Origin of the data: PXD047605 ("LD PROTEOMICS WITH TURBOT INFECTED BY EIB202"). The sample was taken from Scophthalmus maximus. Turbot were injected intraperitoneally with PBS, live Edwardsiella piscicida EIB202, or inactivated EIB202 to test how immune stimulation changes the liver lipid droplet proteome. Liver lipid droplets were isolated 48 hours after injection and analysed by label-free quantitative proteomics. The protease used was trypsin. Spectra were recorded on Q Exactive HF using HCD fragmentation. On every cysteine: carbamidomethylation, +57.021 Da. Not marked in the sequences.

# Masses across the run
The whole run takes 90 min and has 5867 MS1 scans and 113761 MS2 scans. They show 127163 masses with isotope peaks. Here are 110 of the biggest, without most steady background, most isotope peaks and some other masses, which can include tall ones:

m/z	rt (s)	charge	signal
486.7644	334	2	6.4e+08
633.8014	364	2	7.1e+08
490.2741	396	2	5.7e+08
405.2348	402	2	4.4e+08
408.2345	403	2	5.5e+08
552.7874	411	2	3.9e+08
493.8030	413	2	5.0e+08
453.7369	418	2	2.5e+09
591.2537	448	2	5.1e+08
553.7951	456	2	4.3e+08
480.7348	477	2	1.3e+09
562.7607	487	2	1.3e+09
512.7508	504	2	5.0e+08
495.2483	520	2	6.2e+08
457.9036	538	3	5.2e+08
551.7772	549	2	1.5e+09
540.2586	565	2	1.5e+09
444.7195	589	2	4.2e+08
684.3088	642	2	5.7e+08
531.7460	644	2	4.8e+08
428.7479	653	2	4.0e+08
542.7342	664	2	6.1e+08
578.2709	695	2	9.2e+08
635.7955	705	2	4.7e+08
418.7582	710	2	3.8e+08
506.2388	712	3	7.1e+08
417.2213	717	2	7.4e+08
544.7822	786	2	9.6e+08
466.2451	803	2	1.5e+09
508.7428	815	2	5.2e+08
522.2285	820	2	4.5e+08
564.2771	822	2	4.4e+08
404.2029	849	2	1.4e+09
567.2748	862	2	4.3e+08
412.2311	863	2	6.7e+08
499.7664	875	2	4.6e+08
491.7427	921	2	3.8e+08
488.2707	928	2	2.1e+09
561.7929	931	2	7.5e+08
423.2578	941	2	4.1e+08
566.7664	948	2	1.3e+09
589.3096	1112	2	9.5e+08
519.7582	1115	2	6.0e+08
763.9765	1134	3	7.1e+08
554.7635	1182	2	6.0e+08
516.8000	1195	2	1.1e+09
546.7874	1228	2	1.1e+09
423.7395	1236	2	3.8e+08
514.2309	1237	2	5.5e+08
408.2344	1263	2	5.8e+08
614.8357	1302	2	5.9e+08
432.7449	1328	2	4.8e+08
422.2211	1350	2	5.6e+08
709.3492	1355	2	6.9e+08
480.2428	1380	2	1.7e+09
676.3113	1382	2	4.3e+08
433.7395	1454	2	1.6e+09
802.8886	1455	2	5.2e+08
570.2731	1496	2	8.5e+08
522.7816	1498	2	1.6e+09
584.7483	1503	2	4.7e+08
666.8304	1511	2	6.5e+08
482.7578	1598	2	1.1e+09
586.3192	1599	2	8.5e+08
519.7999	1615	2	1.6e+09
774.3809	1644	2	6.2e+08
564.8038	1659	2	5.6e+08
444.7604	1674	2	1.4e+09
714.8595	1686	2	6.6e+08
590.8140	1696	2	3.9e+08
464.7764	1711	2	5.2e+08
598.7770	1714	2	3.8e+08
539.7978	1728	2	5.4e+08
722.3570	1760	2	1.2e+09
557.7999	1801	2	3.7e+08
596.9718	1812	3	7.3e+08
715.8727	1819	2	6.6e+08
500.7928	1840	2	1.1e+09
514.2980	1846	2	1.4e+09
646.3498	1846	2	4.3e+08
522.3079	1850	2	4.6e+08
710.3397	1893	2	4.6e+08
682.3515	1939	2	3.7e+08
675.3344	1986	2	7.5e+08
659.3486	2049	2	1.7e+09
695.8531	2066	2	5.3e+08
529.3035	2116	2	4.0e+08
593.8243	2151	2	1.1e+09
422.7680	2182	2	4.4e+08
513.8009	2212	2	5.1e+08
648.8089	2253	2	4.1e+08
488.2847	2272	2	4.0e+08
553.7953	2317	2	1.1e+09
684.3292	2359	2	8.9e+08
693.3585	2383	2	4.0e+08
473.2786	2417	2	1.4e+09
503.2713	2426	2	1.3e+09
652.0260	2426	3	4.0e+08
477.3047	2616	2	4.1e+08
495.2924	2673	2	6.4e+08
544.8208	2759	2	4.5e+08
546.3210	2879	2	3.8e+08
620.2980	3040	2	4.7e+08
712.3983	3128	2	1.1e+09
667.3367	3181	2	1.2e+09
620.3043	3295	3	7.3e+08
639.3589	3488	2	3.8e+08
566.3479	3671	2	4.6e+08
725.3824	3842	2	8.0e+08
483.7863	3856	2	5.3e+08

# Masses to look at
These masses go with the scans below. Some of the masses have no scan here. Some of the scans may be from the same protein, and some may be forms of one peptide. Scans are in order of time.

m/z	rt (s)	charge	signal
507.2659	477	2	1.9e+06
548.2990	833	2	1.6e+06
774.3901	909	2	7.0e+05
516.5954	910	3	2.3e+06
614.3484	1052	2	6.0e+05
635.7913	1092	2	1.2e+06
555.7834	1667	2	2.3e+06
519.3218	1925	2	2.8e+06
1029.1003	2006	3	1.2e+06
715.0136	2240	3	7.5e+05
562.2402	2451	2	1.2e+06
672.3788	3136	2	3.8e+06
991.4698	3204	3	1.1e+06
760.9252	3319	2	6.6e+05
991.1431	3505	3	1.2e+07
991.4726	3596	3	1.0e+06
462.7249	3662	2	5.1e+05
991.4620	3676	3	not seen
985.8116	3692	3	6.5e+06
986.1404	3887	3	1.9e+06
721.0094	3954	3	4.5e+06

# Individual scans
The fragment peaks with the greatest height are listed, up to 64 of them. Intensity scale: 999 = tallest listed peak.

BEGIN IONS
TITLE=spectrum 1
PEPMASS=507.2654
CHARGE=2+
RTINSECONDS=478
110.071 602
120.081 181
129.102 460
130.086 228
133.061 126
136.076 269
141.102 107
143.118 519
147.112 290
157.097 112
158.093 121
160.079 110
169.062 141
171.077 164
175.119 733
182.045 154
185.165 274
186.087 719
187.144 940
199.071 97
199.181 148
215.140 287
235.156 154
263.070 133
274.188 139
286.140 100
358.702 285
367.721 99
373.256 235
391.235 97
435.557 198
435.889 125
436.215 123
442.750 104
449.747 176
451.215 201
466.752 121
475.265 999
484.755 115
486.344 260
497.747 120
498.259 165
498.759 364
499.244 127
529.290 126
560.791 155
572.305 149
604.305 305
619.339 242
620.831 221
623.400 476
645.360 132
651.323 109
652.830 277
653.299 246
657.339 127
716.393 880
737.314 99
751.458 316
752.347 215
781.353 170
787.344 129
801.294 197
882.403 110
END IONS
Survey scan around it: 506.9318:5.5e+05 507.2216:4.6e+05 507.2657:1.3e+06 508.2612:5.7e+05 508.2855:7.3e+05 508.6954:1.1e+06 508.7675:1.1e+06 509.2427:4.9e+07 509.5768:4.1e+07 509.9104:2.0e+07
Proposed peptide: DM(ox)QHLVVR (firm)
Peak assignments:
y1: 175.119
y2: 274.188
y3: 373.256
y4: 486.344
y5: 623.400
y6: 751.458
y7(2+): 449.747
b2: 263.070
y1-NH3: 158.093
y6-NH3(2+): 367.721
b2-CH4SO: 199.071
precursor-CH4SO(2+): 475.265
precursor-H2O(2+): 498.259
Imm-H: 110.071

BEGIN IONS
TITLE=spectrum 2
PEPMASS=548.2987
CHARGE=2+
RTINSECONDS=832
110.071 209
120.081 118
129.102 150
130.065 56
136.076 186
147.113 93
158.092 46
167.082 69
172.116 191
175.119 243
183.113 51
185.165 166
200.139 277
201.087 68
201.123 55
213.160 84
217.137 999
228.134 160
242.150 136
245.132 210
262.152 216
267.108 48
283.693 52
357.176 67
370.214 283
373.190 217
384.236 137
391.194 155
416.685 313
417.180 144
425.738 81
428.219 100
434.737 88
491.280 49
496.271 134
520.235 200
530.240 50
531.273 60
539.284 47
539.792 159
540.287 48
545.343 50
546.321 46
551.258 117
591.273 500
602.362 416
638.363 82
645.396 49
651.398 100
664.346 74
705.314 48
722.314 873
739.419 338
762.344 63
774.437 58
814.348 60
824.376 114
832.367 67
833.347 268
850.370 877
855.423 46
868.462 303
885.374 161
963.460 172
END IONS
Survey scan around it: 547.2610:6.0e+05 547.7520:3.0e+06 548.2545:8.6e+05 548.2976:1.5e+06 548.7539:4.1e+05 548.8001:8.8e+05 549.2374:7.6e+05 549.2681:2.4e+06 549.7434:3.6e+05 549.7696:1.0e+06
Proposed peptide: NLEHGGISLR (firm)
Peak assignments:
y1: 175.119
y5: 545.343
y6: 602.362
y7: 739.419
y7(2+): 370.214
y8: 868.462
y8(2+): 434.737
y9(2+): 491.280
b2: 228.134
b3: 357.176
b5: 551.258
y1-NH3: 158.092
a2: 200.139
Imm-H: 110.071

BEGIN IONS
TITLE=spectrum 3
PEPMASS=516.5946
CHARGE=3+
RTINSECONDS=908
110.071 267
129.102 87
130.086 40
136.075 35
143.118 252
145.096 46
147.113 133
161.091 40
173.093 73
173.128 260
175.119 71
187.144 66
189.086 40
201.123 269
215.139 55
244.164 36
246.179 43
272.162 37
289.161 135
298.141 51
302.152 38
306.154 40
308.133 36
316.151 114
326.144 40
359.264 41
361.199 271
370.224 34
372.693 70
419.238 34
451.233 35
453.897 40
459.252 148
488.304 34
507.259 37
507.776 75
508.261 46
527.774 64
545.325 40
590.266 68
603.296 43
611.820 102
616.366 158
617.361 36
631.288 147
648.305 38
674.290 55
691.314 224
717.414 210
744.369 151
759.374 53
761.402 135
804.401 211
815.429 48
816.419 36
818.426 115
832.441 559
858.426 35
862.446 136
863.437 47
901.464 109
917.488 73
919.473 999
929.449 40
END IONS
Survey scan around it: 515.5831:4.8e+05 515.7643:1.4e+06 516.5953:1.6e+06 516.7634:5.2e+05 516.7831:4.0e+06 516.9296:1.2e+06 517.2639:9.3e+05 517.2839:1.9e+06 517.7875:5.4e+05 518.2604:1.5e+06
Proposed peptide: TSHPAHLLTNDWR (firm)
Peak assignments:
y1: 175.119
y2: 361.199
y4: 590.266
y5: 691.314
y6: 804.401
y7: 917.488
y7(2+): 459.252
y8(2+): 527.774
y10(2+): 611.820
b2: 189.086
b3: 326.144
b6: 631.288
b6(2+): 316.151
b7: 744.369
b7(2+): 372.693
y5-NH3: 674.290
b3-H2O: 308.133
a2: 161.091
a6: 603.296
internal HPA: 306.154
internal PAHL: 419.238
Imm-H: 110.071

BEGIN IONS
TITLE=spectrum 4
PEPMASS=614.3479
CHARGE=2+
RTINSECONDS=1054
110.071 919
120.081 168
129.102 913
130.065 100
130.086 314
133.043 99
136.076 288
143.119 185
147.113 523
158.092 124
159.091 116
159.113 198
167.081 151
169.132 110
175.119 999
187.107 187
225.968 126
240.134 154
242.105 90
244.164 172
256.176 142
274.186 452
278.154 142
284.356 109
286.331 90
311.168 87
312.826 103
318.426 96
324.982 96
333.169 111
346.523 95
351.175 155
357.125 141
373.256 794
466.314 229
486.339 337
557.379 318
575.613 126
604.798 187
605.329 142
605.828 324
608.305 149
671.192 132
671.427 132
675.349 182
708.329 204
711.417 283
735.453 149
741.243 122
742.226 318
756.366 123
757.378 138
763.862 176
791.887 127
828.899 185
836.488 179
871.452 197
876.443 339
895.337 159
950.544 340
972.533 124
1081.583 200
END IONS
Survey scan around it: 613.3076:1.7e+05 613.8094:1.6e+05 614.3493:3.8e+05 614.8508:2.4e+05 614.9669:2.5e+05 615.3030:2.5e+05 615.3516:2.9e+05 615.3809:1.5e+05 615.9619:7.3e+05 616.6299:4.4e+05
Proposed peptide: RVPLPTATNMK (firm)
Peak assignments:
y1: 147.113
y2: 278.154
y6(2+): 333.169
b2: 256.176
b4: 466.314
b7: 735.453
b9: 950.544
b10: 1081.583
y1-H2O: 129.102
y1-NH3: 130.086

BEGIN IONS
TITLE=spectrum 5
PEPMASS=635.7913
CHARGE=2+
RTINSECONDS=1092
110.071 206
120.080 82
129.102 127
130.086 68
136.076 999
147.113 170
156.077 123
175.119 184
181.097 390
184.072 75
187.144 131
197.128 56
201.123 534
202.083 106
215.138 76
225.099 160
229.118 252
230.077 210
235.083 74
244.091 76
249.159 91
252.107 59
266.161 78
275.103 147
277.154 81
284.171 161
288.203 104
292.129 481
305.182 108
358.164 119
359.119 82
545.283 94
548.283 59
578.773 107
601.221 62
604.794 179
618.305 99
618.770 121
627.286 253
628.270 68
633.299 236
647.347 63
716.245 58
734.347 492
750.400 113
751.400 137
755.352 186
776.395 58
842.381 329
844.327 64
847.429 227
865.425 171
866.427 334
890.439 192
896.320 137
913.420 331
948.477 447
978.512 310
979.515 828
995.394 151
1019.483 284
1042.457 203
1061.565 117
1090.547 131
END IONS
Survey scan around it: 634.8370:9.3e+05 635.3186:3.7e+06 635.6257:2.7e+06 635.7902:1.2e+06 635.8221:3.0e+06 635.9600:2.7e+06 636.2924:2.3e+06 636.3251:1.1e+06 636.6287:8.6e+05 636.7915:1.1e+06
Proposed peptide: DLEASGCYTVR (fair) / NHENEVMELR (speculative)
Peak assignments, taking the likeliest candidate:
y1: 175.119
y6: 755.352
y7: 842.381
y8: 913.420
y9: 1042.457
b2: 229.118
b3: 358.164
a2: 201.123
Imm-Y: 136.076
Likely interfering peptide: NDENQDQITITGYEHK/3 at m/z 635.63, with y1 147.113, b2 230.077, y2 284.171, b3 359.119, b5 601.221, y5 633.299, b6 716.245, y6 734.347, y7 847.429, y8 948.477, y9 1061.565

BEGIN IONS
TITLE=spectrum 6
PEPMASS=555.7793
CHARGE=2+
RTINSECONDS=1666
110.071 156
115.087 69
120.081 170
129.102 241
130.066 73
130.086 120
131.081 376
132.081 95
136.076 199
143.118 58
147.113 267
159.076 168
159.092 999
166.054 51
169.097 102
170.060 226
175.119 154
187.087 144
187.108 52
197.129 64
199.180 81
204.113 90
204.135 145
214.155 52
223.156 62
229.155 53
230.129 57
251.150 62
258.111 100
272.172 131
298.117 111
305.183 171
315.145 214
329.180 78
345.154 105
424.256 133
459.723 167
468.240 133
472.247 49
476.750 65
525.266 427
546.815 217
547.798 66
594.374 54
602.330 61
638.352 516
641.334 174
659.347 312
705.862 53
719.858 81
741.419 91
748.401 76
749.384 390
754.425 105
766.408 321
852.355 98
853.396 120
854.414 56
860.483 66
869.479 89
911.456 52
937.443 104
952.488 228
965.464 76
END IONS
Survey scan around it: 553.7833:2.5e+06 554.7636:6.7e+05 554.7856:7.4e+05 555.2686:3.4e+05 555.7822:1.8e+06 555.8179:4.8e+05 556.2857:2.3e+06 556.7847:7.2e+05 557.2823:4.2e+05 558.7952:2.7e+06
Proposed peptide: SAWQLGYTGK (good)
Peak assignments:
y1: 147.113
y2: 204.135
y3: 305.183
y4: 468.240
y5: 525.266
y6: 638.352
y7: 766.408
y8: 952.488
y8(2+): 476.750
b2: 159.076
b3: 345.154
y1-H2O: 129.102
y1-NH3: 130.086
y2-NH3: 187.108
y7-H2O: 748.401
y7-NH3: 749.384
a2: 131.081
internal WQ: 315.145
Imm-Y: 136.076
Imm-W: 159.092

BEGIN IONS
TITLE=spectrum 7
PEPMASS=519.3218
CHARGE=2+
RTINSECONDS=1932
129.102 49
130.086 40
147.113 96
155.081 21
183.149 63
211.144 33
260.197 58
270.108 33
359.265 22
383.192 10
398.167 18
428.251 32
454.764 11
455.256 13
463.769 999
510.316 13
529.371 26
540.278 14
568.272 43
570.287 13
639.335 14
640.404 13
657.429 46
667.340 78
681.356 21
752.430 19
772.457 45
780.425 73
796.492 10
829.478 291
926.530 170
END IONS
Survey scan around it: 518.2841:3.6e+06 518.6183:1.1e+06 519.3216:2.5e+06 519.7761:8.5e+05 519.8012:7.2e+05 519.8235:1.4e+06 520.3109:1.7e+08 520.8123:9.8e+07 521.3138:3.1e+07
Proposed peptide: QLGIVVPPSK (fair)
Peak assignments:
y1: 147.113
y4: 428.251
y8: 796.492
y1-H2O: 129.102
y1-NH3: 130.086
precursor-H2O(2+): 510.316

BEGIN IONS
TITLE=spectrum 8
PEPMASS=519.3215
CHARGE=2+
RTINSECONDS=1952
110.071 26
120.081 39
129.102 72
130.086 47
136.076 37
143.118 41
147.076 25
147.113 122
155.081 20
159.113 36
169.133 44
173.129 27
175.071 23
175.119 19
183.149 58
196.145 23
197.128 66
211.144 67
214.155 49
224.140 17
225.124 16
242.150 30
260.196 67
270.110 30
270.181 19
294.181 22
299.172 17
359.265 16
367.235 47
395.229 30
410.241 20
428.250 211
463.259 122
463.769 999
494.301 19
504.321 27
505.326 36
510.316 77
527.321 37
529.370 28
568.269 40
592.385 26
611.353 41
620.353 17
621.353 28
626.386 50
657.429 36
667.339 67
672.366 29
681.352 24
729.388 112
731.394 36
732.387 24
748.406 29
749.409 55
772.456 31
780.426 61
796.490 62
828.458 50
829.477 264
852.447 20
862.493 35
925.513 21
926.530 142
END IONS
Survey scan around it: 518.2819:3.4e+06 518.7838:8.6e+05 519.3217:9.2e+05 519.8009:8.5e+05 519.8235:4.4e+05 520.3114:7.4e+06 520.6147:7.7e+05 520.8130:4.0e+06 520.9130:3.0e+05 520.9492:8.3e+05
Proposed peptide: QLGIVVPPSK (firm)
Peak assignments:
y1: 147.113
y4: 428.250
y5: 527.321
y6: 626.386
y8: 796.490
b2: 242.150
b3: 299.172
y1-H2O: 129.102
y1-NH3: 130.086
y4-H2O: 410.241
b2-H2O: 224.140
b2-NH3: 225.124
b4-NH3: 395.229
b5-NH3: 494.301
b6-H2O: 592.385
a2: 214.155
precursor-H2O(2+): 510.316
internal GIV: 270.181
internal VPP: 294.181

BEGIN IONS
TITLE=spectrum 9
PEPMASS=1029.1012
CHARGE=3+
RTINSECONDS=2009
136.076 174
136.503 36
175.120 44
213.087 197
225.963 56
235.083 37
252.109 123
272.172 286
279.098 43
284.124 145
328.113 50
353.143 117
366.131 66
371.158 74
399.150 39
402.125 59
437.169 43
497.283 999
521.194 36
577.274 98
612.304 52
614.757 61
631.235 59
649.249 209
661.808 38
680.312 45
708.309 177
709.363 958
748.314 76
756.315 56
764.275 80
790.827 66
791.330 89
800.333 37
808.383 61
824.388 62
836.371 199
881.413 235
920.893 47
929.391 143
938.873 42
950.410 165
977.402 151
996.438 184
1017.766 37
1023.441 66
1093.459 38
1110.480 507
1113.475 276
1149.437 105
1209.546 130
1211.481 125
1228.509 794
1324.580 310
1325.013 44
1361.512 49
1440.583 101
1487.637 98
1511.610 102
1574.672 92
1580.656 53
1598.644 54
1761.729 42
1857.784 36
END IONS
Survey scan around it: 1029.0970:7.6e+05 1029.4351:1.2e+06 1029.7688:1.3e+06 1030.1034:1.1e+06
Proposed peptide: NHPDLMQNYDPDASYDVNDGDPDPQPR (firm)
Peak assignments:
y1: 175.120
y2: 272.172
y4: 497.283
y5: 612.304
y6: 709.363
y7: 824.388
y8: 881.413
y9: 996.438
y10: 1110.480
y11: 1209.546
y12: 1324.580
y13: 1487.637
y14: 1574.672
y17: 1857.784
y17(2+): 929.391
b2: 252.109
b5: 577.274
b6: 708.309
b7: 836.371
b8: 950.410
b9: 1113.475
b10: 1228.509
b10(2+): 614.757
b12: 1440.583
b13: 1511.610
b13(2+): 756.315
b14: 1598.644
b15: 1761.729
b16(2+): 938.873
y10-NH3: 1093.459
y17-NH3(2+): 920.893
b2-NH3: 235.083
b10-NH3: 1211.481
b14-H2O: 1580.656
b14-H2O(2+): 790.827
internal PD: 213.087
internal YD: 279.098
internal PDA: 284.124
internal DPD: 328.113
internal SYD: 366.131
internal PDAS: 371.158
internal DPDA: 399.150
internal NDGD: 402.125
internal DASY: 437.169
internal PDASYD: 649.249
Imm-Y: 136.076
b14-H2O(2+) iso1: 791.330

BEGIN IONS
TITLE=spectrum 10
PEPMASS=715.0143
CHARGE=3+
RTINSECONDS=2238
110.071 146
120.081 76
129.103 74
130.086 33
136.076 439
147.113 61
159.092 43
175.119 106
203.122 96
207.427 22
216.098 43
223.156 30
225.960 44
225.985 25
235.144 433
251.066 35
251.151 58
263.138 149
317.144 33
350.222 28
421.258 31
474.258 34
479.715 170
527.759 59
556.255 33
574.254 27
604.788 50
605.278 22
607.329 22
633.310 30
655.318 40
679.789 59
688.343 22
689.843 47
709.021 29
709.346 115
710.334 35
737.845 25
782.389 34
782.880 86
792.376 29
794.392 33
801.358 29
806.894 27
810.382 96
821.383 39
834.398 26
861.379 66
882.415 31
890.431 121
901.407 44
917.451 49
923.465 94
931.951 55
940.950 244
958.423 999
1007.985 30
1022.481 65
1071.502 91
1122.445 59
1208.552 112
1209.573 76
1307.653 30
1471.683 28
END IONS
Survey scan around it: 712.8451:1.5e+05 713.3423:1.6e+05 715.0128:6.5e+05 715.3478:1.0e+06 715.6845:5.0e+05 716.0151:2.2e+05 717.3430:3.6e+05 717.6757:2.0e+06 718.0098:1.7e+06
Proposed peptide: VYTNTWAVHIPGGQEEADR (firm)
Peak assignments:
y1: 175.119
y8: 861.379
y9: 958.423
y9(2+): 479.715
y10: 1071.502
y11: 1208.552
y11(2+): 604.788
y12: 1307.653
y13(2+): 689.843
y14(2+): 782.880
y16(2+): 890.431
y17(2+): 940.950
y18(2+): 1022.481
b2: 263.138
y17-H2O(2+): 931.951
b8-H2O: 917.451
b9-H2O(2+): 527.759
b11-NH3(2+): 633.310
a2: 235.144
precursor-H2O(3+): 709.021
precursor-NH3(3+): 709.346
internal TN: 216.098
internal HI-CO: 223.156
internal HI: 251.151
internal TNT: 317.144
internal VHI: 350.222
internal AVHI: 421.258
Imm-H: 110.071
Imm-Y: 136.076
Imm-W: 159.092

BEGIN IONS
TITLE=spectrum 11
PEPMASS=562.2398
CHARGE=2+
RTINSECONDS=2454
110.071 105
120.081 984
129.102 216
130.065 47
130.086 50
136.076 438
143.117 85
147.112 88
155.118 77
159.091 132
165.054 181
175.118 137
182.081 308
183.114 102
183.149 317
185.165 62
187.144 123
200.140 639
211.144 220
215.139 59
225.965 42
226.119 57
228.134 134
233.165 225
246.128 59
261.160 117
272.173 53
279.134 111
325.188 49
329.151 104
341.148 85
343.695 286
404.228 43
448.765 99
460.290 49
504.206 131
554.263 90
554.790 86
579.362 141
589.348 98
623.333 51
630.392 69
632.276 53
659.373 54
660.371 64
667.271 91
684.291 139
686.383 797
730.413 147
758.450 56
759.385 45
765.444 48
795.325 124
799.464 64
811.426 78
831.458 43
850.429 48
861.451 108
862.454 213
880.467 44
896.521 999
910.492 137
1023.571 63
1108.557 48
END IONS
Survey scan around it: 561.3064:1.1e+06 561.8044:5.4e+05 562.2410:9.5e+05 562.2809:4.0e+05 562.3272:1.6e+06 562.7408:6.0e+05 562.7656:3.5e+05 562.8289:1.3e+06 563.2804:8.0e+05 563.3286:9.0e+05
Proposed peptide: YPQDYQFY (fair)
Peak assignments:
y1: 182.081
y2: 329.151
b4: 504.206
b5: 667.271
b6: 795.325
Imm-F: 120.081
Imm-Y: 136.076

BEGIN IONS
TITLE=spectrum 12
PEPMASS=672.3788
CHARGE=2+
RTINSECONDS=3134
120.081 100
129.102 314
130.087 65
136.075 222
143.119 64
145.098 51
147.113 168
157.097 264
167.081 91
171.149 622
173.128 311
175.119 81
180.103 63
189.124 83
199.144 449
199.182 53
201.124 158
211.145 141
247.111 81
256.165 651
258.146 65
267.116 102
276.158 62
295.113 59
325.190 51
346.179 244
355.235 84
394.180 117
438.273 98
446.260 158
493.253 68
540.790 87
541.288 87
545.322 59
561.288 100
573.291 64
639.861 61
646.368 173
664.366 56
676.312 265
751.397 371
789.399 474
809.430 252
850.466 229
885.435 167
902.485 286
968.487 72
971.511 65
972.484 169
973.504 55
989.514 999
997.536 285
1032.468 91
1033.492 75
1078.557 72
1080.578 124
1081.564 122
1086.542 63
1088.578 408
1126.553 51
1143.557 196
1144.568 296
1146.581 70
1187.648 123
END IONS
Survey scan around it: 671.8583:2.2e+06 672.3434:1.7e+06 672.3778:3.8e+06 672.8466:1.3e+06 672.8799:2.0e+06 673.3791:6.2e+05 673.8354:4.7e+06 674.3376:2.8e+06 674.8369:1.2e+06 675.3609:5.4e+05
Proposed peptide: GVVVSILDDGIEK (good)
Peak assignments:
y1: 147.113
y2: 276.158
y4: 446.260
y5: 561.288
y6: 676.312
y7: 789.399
y8: 902.485
y9: 989.514
y10: 1088.578
y11: 1187.648
b2: 157.097
b3: 256.165
b4: 355.235
y1-NH3: 130.087
y2-H2O: 258.146
y9-H2O: 971.511
y9-NH3: 972.484
a2: 129.102
internal VV-CO: 171.149
internal SI-CO: 173.128
internal VV: 199.144
internal SI: 201.124

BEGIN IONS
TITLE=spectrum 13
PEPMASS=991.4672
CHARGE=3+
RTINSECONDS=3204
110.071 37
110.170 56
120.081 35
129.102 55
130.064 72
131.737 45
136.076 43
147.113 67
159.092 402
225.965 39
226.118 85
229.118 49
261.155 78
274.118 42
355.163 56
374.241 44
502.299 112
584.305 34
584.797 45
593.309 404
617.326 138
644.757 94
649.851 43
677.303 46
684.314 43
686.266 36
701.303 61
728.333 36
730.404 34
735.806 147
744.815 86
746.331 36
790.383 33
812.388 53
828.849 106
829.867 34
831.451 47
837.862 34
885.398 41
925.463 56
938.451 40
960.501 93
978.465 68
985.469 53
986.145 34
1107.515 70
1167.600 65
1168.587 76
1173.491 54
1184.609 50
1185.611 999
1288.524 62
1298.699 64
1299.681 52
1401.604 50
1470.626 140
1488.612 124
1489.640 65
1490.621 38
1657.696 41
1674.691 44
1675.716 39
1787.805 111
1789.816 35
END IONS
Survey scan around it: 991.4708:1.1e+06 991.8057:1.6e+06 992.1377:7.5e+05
Proposed peptide: VEM(ox)GTSSHNDVDLSWIPQETLN(deam)QINK (firm)
Peak assignments:
y1: 147.113
y2: 261.155
y3: 374.241
y4: 502.299
y5: 617.326
y6: 730.404
y7: 831.451
y8: 960.501
y10: 1185.611
y10(2+): 593.309
y11: 1298.699
y11(2+): 649.851
b2: 229.118
b11: 1173.491
b12: 1288.524
b12(2+): 644.757
b13: 1401.604
b13(2+): 701.303
b14: 1488.612
b14(2+): 744.815
b15: 1674.691
b15(2+): 837.862
b16: 1787.805
y1-H2O: 129.102
y10-H2O: 1167.600
y10-NH3: 1168.587
y10-H2O(2+): 584.305
y10-NH3(2+): 584.797
b14-H2O: 1470.626
b14-H2O(2+): 735.806
b15-NH3: 1657.696
b15-H2O(2+): 828.849
b16-H2O(2+): 885.398
precursor-H2O(3+): 985.469
internal PQ: 226.118
internal SW: 274.118
internal PQE: 355.163
Imm-H: 110.071
Imm-W: 159.092

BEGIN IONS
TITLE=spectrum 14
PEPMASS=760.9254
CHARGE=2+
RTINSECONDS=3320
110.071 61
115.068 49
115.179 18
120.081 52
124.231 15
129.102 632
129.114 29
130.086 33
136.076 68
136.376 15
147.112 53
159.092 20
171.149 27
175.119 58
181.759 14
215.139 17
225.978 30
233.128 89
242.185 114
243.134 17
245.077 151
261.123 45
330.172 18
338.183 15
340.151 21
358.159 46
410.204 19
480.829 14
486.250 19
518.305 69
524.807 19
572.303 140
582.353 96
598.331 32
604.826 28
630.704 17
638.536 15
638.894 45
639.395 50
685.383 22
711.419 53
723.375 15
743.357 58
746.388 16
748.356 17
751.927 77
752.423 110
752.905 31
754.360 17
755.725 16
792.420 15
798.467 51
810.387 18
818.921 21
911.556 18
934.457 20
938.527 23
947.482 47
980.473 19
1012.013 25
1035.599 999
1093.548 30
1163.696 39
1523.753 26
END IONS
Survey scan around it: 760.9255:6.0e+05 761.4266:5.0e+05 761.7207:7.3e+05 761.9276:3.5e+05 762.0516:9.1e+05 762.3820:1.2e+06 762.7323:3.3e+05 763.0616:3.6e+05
Proposed peptide: EDLKPNIIFLYR (firm)
Peak assignments:
y1: 175.119
y2: 338.183
y4: 598.331
y5: 711.419
y8: 1035.599
y8(2+): 518.305
y9: 1163.696
y9(2+): 582.353
y10(2+): 638.894
b2: 245.077
b3: 358.159
b4: 486.250
b3-H2O: 340.151
b7-H2O: 792.420
a3: 330.172
precursor-H2O(2+): 751.927
precursor-NH3(2+): 752.423
internal LK: 242.185
Imm-F: 120.081
Imm-R: 129.114
Imm-Y: 136.076
y10(2+) iso1: 639.395

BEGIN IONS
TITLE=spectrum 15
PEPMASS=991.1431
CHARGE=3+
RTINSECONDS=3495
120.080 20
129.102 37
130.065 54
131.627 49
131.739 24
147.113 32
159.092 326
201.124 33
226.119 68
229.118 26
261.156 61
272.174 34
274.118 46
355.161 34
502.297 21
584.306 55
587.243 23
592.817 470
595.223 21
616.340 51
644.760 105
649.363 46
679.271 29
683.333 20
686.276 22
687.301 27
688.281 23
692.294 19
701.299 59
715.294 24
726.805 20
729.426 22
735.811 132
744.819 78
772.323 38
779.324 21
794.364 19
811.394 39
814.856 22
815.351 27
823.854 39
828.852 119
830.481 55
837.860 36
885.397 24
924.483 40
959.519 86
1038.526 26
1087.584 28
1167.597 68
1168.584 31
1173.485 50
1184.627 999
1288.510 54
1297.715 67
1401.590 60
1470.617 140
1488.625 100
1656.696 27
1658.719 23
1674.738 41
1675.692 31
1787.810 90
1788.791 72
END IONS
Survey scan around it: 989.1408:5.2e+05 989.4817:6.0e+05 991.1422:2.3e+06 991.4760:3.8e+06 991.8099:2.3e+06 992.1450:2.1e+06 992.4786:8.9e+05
Against scan 13, the neutral mass is about 0.97 Da lighter. The peaks in common include scan 13's b13(2+), b14, b14(2+), b15(2+), b16, y1, y2 and y4. Shifted by that mass: scan 13's y5 to 616.340, y6 to 729.426, y7 to 830.481, y8 to 959.519, y10 to 1184.627.
Proposed peptide: VEM(ox)GTSSHNDVDLSWIPQETLNQINK (firm)
Peak assignments:
y1: 147.113
y2: 261.156
y4: 502.297
y5: 616.340
y6: 729.426
y7: 830.481
y8: 959.519
y9: 1087.584
y10: 1184.627
y10(2+): 592.817
y11: 1297.715
y11(2+): 649.363
b2: 229.118
b11: 1173.485
b11(2+): 587.243
b12: 1288.510
b12(2+): 644.760
b13: 1401.590
b13(2+): 701.299
b14: 1488.625
b14(2+): 744.819
b15(2+): 837.860
b16: 1787.810
y1-H2O: 129.102
y10-NH3: 1167.597
y10-NH3(2+): 584.306
b13-H2O(2+): 692.294
b14-H2O: 1470.617
b14-H2O(2+): 735.811
b15-H2O: 1656.696
b15-H2O(2+): 828.852
b16-H2O(2+): 885.397
a2: 201.124
internal PQ: 226.119
internal SW: 274.118
internal PQE: 355.161
internal PQETLN: 683.333
Imm-W: 159.092

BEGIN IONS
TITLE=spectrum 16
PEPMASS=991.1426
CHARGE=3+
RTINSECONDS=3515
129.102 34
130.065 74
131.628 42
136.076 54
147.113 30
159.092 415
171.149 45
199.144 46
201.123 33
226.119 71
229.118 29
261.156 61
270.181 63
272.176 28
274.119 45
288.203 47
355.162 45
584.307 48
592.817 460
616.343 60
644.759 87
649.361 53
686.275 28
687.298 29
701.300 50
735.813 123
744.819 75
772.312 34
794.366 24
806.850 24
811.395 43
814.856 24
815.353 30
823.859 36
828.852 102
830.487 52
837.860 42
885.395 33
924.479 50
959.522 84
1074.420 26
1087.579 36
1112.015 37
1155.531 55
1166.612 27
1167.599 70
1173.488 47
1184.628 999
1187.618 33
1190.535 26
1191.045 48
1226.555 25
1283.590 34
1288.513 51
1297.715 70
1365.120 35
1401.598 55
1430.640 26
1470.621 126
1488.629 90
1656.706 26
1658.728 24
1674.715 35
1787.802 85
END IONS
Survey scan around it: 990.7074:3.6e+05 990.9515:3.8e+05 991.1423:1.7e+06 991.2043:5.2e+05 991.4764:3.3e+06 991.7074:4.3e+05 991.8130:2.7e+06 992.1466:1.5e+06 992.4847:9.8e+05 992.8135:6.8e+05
Same precursor as scan 15 and at about the same time. Recurring here: that scan's y2, y5, y8, y9, y10, y10(2+), y11 and y11(2+).
Proposed peptide: VEM(ox)GTSSHNDVDLSWIPQETLNQINK (firm)
Peak assignments:
y1: 147.113
y2: 261.156
y5: 616.343
y8: 959.522
y9: 1087.579
y10: 1184.628
y10(2+): 592.817
y11: 1297.715
y11(2+): 649.361
b2: 229.118
b10: 1074.420
b11: 1173.488
b12: 1288.513
b12(2+): 644.759
b13: 1401.598
b13(2+): 701.300
b14: 1488.629
b14(2+): 744.819
b15: 1674.715
b15(2+): 837.860
b16: 1787.802
y1-H2O: 129.102
y10-H2O: 1166.612
y10-NH3: 1167.599
y10-NH3(2+): 584.307
b14-H2O: 1470.621
b14-H2O(2+): 735.813
b15-H2O: 1656.706
b15-H2O(2+): 828.852
b16-H2O(2+): 885.395
b22-H2O(2+): 1226.555
a2: 201.123
internal PQ: 226.119
internal SW: 274.119
internal PQE: 355.162
Imm-W: 159.092

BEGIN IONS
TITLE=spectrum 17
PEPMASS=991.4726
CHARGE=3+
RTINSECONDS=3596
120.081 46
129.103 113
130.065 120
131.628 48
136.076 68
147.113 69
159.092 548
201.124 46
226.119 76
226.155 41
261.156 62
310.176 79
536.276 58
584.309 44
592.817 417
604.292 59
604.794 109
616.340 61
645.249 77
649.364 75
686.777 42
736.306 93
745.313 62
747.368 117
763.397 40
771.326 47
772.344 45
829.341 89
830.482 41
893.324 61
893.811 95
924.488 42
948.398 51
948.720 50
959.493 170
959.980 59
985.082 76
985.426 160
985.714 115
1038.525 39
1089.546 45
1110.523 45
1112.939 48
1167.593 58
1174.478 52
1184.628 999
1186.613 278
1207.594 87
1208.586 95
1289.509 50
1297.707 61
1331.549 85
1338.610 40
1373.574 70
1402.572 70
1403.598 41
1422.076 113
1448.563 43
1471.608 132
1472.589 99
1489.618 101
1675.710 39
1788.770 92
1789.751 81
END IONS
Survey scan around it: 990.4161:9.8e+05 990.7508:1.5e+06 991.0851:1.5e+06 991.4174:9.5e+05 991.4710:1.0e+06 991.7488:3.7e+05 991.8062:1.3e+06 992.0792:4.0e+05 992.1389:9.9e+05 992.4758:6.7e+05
Compared with scan 15, the neutral mass is about 0.99 Da heavier. Recurring here: scan 15's y1, y2, y5, y7, y10, y10(2+), y11 and y11(2+). Moved by the same mass, divided by the ion's charge: scan 15's b11 to 1174.478, b12 to 1289.509, b12(2+) to 645.249, b13 to 1402.572, b14 to 1489.618.
Proposed peptide: VEM(ox)GTSSHN(deam)DVDLSWIPQETLNQINK (fair)
Peak assignments:
y1: 147.113
y2: 261.156
y5: 616.340
y7: 830.482
y10: 1184.628
y10(2+): 592.817
y11: 1297.707
y11(2+): 649.364
b11: 1174.478
b12: 1289.509
b12(2+): 645.249
b13: 1402.572
b14: 1489.618
b14(2+): 745.313
b15: 1675.710
b16: 1788.770
y1-H2O: 129.103
y10-NH3: 1167.593
y10-NH3(2+): 584.309
b14-H2O: 1471.608
b14-NH3: 1472.589
b14-H2O(2+): 736.306
b15-H2O(2+): 829.341
a2: 201.124
internal PQ: 226.119
Imm-W: 159.092

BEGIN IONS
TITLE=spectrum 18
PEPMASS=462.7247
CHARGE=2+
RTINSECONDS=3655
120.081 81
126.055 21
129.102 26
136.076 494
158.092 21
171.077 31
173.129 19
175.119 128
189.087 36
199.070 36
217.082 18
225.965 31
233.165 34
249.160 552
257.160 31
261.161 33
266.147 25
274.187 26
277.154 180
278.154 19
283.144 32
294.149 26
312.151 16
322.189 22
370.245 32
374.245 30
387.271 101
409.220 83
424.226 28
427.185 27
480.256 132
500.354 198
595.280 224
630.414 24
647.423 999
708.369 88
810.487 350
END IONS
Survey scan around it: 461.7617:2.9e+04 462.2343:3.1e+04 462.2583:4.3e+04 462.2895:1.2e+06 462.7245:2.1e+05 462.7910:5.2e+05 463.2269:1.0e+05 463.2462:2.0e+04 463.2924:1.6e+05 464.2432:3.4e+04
Proposed peptide: ESLDASFR (firm)
Peak assignments:
y1: 175.119
y2: 322.189
y3: 409.220
y4: 480.256
y5: 595.280
y6: 708.369
b2: 217.082
y1-NH3: 158.092
b2-H2O: 199.070
b3-H2O: 312.151
b4-H2O: 427.185
a2: 189.087
Imm-F: 120.081

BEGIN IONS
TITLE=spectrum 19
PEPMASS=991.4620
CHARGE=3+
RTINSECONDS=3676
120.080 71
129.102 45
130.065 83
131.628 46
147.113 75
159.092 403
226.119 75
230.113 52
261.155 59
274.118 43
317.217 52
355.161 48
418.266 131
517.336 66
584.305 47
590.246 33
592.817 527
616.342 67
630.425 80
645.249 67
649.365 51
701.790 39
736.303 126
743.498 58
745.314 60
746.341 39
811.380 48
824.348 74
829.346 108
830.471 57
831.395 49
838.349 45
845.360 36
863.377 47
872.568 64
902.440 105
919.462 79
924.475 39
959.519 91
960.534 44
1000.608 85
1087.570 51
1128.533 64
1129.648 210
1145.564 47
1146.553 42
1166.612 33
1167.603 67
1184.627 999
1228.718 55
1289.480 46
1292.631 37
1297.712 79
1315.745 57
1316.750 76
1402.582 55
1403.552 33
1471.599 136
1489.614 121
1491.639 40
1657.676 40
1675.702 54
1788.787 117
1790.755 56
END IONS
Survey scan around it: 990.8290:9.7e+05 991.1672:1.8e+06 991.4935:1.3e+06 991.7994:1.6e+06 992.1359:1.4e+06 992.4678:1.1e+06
Against scan 15, this peptide measures about 0.96 Da heavier. Shared peaks include that scan's y5, y7, y8, y9, y10, y10(2+), y11 and y11(2+). Shifted by that mass, divided by the ion's charge: scan 15's b12 to 1289.480, b12(2+) to 645.249, b13(2+) to 701.790, b14 to 1489.614, b14(2+) to 745.314.
Proposed peptide: VEM(ox)GTSSHN(deam)DVDLSWIPQETLNQINK (fair)
Peak assignments:
y1: 147.113
y2: 261.155
y5: 616.342
y7: 830.471
y8: 959.519
y9: 1087.570
y10: 1184.627
y10(2+): 592.817
y11: 1297.712
y11(2+): 649.365
b8: 845.360
b12: 1289.480
b12(2+): 645.249
b13: 1402.582
b13(2+): 701.790
b14: 1489.614
b14(2+): 745.314
b15: 1675.702
b15(2+): 838.349
b16: 1788.787
y1-H2O: 129.102
y10-H2O: 1166.612
y10-NH3: 1167.603
y10-NH3(2+): 584.305
b14-H2O: 1471.599
b14-H2O(2+): 736.303
b15-H2O: 1657.676
b15-H2O(2+): 829.346
internal PQ: 226.119
internal SW: 274.118
internal PQE: 355.161
Imm-W: 159.092

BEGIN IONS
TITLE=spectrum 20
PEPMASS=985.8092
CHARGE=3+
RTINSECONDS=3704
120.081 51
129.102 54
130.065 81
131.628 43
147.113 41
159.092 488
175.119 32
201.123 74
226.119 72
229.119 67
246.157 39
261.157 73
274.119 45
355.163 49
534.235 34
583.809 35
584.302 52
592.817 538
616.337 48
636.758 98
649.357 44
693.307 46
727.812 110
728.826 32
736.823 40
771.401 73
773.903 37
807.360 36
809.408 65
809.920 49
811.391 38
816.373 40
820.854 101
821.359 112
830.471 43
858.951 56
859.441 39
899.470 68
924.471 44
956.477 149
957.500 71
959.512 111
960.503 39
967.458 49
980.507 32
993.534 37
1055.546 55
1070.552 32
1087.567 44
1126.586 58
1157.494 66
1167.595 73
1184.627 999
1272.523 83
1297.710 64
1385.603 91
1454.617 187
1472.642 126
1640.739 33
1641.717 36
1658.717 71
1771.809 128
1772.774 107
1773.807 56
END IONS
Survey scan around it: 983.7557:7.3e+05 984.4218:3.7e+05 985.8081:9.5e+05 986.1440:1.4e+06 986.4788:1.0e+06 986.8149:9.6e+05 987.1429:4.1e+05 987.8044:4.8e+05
Compared with scan 16, the neutral mass is about 16.00 Da lighter. Shared peaks include that scan's y2, y5, y8, y9, y10, y10(2+), y11 and y11(2+). Moved by the same mass, divided by the ion's charge: scan 16's b11 to 1157.494, b12 to 1272.523, b12(2+) to 636.758, b13 to 1385.603, b13(2+) to 693.307.
Proposed peptide: VEMGTSSHNDVDLSWIPQETLNQINK (firm)
Peak assignments:
y1: 147.113
y2: 261.157
y5: 616.337
y7: 830.471
y8: 959.512
y9: 1087.567
y10: 1184.627
y10(2+): 592.817
y11: 1297.710
y11(2+): 649.357
b2: 229.119
b11: 1157.494
b12: 1272.523
b12(2+): 636.758
b13: 1385.603
b13(2+): 693.307
b14: 1472.642
b14(2+): 736.823
b15: 1658.717
b16: 1771.809
y1-H2O: 129.102
y9-NH3: 1070.552
y10-NH3: 1167.595
y10-H2O(2+): 583.809
y10-NH3(2+): 584.302
y18-NH3(2+): 1055.546
b14-H2O: 1454.617
b14-H2O(2+): 727.812
b15-NH3: 1641.717
b15-H2O(2+): 820.854
b15-NH3(2+): 821.359
a2: 201.123
internal PQ: 226.119
internal SW: 274.119
internal PQE: 355.163
Imm-W: 159.092

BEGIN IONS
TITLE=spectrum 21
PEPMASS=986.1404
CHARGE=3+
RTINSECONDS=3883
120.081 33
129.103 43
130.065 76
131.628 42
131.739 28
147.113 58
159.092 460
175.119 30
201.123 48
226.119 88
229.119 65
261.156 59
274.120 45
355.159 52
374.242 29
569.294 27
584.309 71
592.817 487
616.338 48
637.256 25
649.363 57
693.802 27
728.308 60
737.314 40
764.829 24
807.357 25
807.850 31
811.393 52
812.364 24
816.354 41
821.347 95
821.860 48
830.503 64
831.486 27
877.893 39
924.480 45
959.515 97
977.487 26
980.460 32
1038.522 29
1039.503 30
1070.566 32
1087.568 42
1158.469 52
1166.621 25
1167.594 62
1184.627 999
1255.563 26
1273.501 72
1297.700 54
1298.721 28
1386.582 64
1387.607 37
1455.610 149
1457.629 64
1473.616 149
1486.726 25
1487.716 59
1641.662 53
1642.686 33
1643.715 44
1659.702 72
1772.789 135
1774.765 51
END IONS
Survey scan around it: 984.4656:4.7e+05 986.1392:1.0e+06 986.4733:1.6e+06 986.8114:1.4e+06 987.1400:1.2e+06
Relative to scan 20, this peptide measures about 0.99 Da heavier. Recurring here: scan 20's y2, y5, y8, y9, y10, y10(2+), y11 and y11(2+). Shifted by that mass, divided by the ion's charge: that scan's b11 to 1158.469, b12 to 1273.501, b12(2+) to 637.256, b13 to 1386.582, b13(2+) to 693.802.
Proposed peptide: VEMGTSSHN(deam)DVDLSWIPQETLNQINK (good)
Peak assignments:
y1: 147.113
y2: 261.156
y3: 374.242
y5: 616.338
y8: 959.515
y9: 1087.568
y10: 1184.627
y10(2+): 592.817
y11: 1297.700
y11(2+): 649.363
b2: 229.119
b11: 1158.469
b12: 1273.501
b12(2+): 637.256
b13: 1386.582
b13(2+): 693.802
b14: 1473.616
b14(2+): 737.314
b15: 1659.702
b16: 1772.789
y1-H2O: 129.103
y9-NH3: 1070.566
y10-H2O: 1166.621
y10-NH3: 1167.594
y10-NH3(2+): 584.309
b14-H2O: 1455.610
b14-H2O(2+): 728.308
b15-H2O: 1641.662
b15-NH3: 1642.686
b15-H2O(2+): 821.347
b16-H2O(2+): 877.893
a2: 201.123
precursor-NH3(3+): 980.460
internal PQ: 226.119
internal SW: 274.120
internal PQE: 355.159
internal PQETL: 569.294
Imm-W: 159.092

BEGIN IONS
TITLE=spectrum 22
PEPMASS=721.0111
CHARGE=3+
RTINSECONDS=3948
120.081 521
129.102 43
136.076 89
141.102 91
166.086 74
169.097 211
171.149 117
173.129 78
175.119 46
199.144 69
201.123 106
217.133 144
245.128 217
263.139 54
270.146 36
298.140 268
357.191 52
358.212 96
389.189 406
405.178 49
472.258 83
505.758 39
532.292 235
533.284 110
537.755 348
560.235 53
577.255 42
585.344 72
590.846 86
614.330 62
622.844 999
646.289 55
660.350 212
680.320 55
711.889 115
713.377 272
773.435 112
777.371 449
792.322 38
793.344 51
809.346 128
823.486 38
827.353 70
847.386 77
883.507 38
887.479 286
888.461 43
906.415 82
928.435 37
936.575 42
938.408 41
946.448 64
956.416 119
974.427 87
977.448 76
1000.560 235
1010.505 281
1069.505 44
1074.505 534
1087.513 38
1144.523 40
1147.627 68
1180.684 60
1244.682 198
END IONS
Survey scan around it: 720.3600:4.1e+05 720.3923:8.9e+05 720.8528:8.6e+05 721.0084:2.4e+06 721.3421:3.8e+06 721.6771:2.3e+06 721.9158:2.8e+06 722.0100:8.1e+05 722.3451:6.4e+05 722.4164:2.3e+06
Proposed peptide: QATFEYSFIPAEPM(ox)GGRPF (firm)
Peak assignments:
y1: 166.086
y2: 263.139
y5: 533.284
y6: 680.320
y7: 777.371
y7(2+): 389.189
y8: 906.415
y9: 977.448
y10: 1074.505
y10(2+): 537.755
b7: 827.353
b8: 974.427
b9: 1087.513
y2-H2O: 245.128
y7-CH4SO: 713.377
y7-CH4SO(2+): 357.191
y10-CH4SO: 1010.505
y10-CH4SO(2+): 505.758
b5-NH3: 560.235
b7-H2O: 809.346
b8-H2O: 956.416
b9-H2O: 1069.505
internal PAE: 298.140
internal FIP: 358.212
Imm-F: 120.081
Imm-Y: 136.076

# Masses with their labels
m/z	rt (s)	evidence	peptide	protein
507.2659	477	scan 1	DM(ox)QHLVVR	Putative stereocilin-like (A0A2U9BCG0)
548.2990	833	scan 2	NLEHGGISLR	Putative butyrophilin-like protein 10 (A0A2U9B010)
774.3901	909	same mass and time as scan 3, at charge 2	TSHPAHLLTNDWR	Putative stereocilin-like (A0A2U9BCG0)
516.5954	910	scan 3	TSHPAHLLTNDWR	Putative stereocilin-like (A0A2U9BCG0)
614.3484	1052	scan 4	RVPLPTATNMK	Putative butyrophilin-like protein 10 (A0A2U9B010)
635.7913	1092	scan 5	DLEASGCYTVR (uncertain)	Putative butyrophilin-like protein 10 (A0A2U9B010), if the peptide is right
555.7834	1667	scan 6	SAWQLGYTGK	Putative stereocilin-like (A0A2U9BCG0)
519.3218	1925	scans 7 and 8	QLGIVVPPSK	Translocon-associated protein subunit alpha (A0A6A4SCF8)
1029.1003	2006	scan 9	NHPDLMQNYDPDASYDVNDGDPDPQPR	Putative stereocilin-like (A0A2U9BCG0)
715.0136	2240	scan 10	VYTNTWAVHIPGGQEEADR	Putative stereocilin-like (A0A2U9BCG0)
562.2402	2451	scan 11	YPQDYQFY (uncertain)	Translocon-associated protein subunit alpha (A0A6A4SCF8), if the peptide is right
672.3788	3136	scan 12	GVVVSILDDGIEK	Putative stereocilin-like (A0A2U9BCG0)
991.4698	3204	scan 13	VEM(ox)GTSSHNDVDLSWIPQETLN(deam)QINK	Translocon-associated protein subunit alpha (A0A6A4SCF8)
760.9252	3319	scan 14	EDLKPNIIFLYR	Putative butyrophilin-like protein 10 (A0A2U9B010)
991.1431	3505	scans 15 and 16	VEM(ox)GTSSHNDVDLSWIPQETLNQINK	Translocon-associated protein subunit alpha (A0A6A4SCF8)
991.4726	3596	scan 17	VEM(ox)GTSSHN(deam)DVDLSWIPQETLNQINK (uncertain)	Translocon-associated protein subunit alpha (A0A6A4SCF8), if the peptide is right
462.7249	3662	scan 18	ESLDASFR	Translocon-associated protein subunit alpha (A0A6A4SCF8)
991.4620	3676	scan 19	VEM(ox)GTSSHN(deam)DVDLSWIPQETLNQINK (uncertain)	Translocon-associated protein subunit alpha (A0A6A4SCF8), if the peptide is right
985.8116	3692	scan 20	VEMGTSSHNDVDLSWIPQETLNQINK	Translocon-associated protein subunit alpha (A0A6A4SCF8)
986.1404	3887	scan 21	VEMGTSSHN(deam)DVDLSWIPQETLNQINK	Translocon-associated protein subunit alpha (A0A6A4SCF8)
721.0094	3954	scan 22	QATFEYSFIPAEPM(ox)GGRPF	Translocon-associated protein subunit alpha (A0A6A4SCF8)

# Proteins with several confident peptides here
- Scans 1, 3, 6, 9, 10 and 12: 6 peptides of Putative stereocilin-like (SMAX5B_012300, A0A2U9BCG0). These scans cover residues 1924-1942, 2031-2080 and 2287-2307 of its 2697 residues.
- Scans 2, 4 and 14: 3 peptides of Putative butyrophilin-like protein 10 (SMAX5B_004443, A0A2U9B010). These scans cover residues 213-224, 247-256 and 352-362 of its 608 residues. Scan 5 may belong here too.
- Scans 8, 13, 15, 16, 18, 20, 21 and 22: 4 peptides of Translocon-associated protein subunit alpha (F2P81_019681, A0A6A4SCF8). These scans cover residues 123-130, 146-174 and 246-271 of its 291 residues. Scans 7, 11, 17 and 19 may belong here too.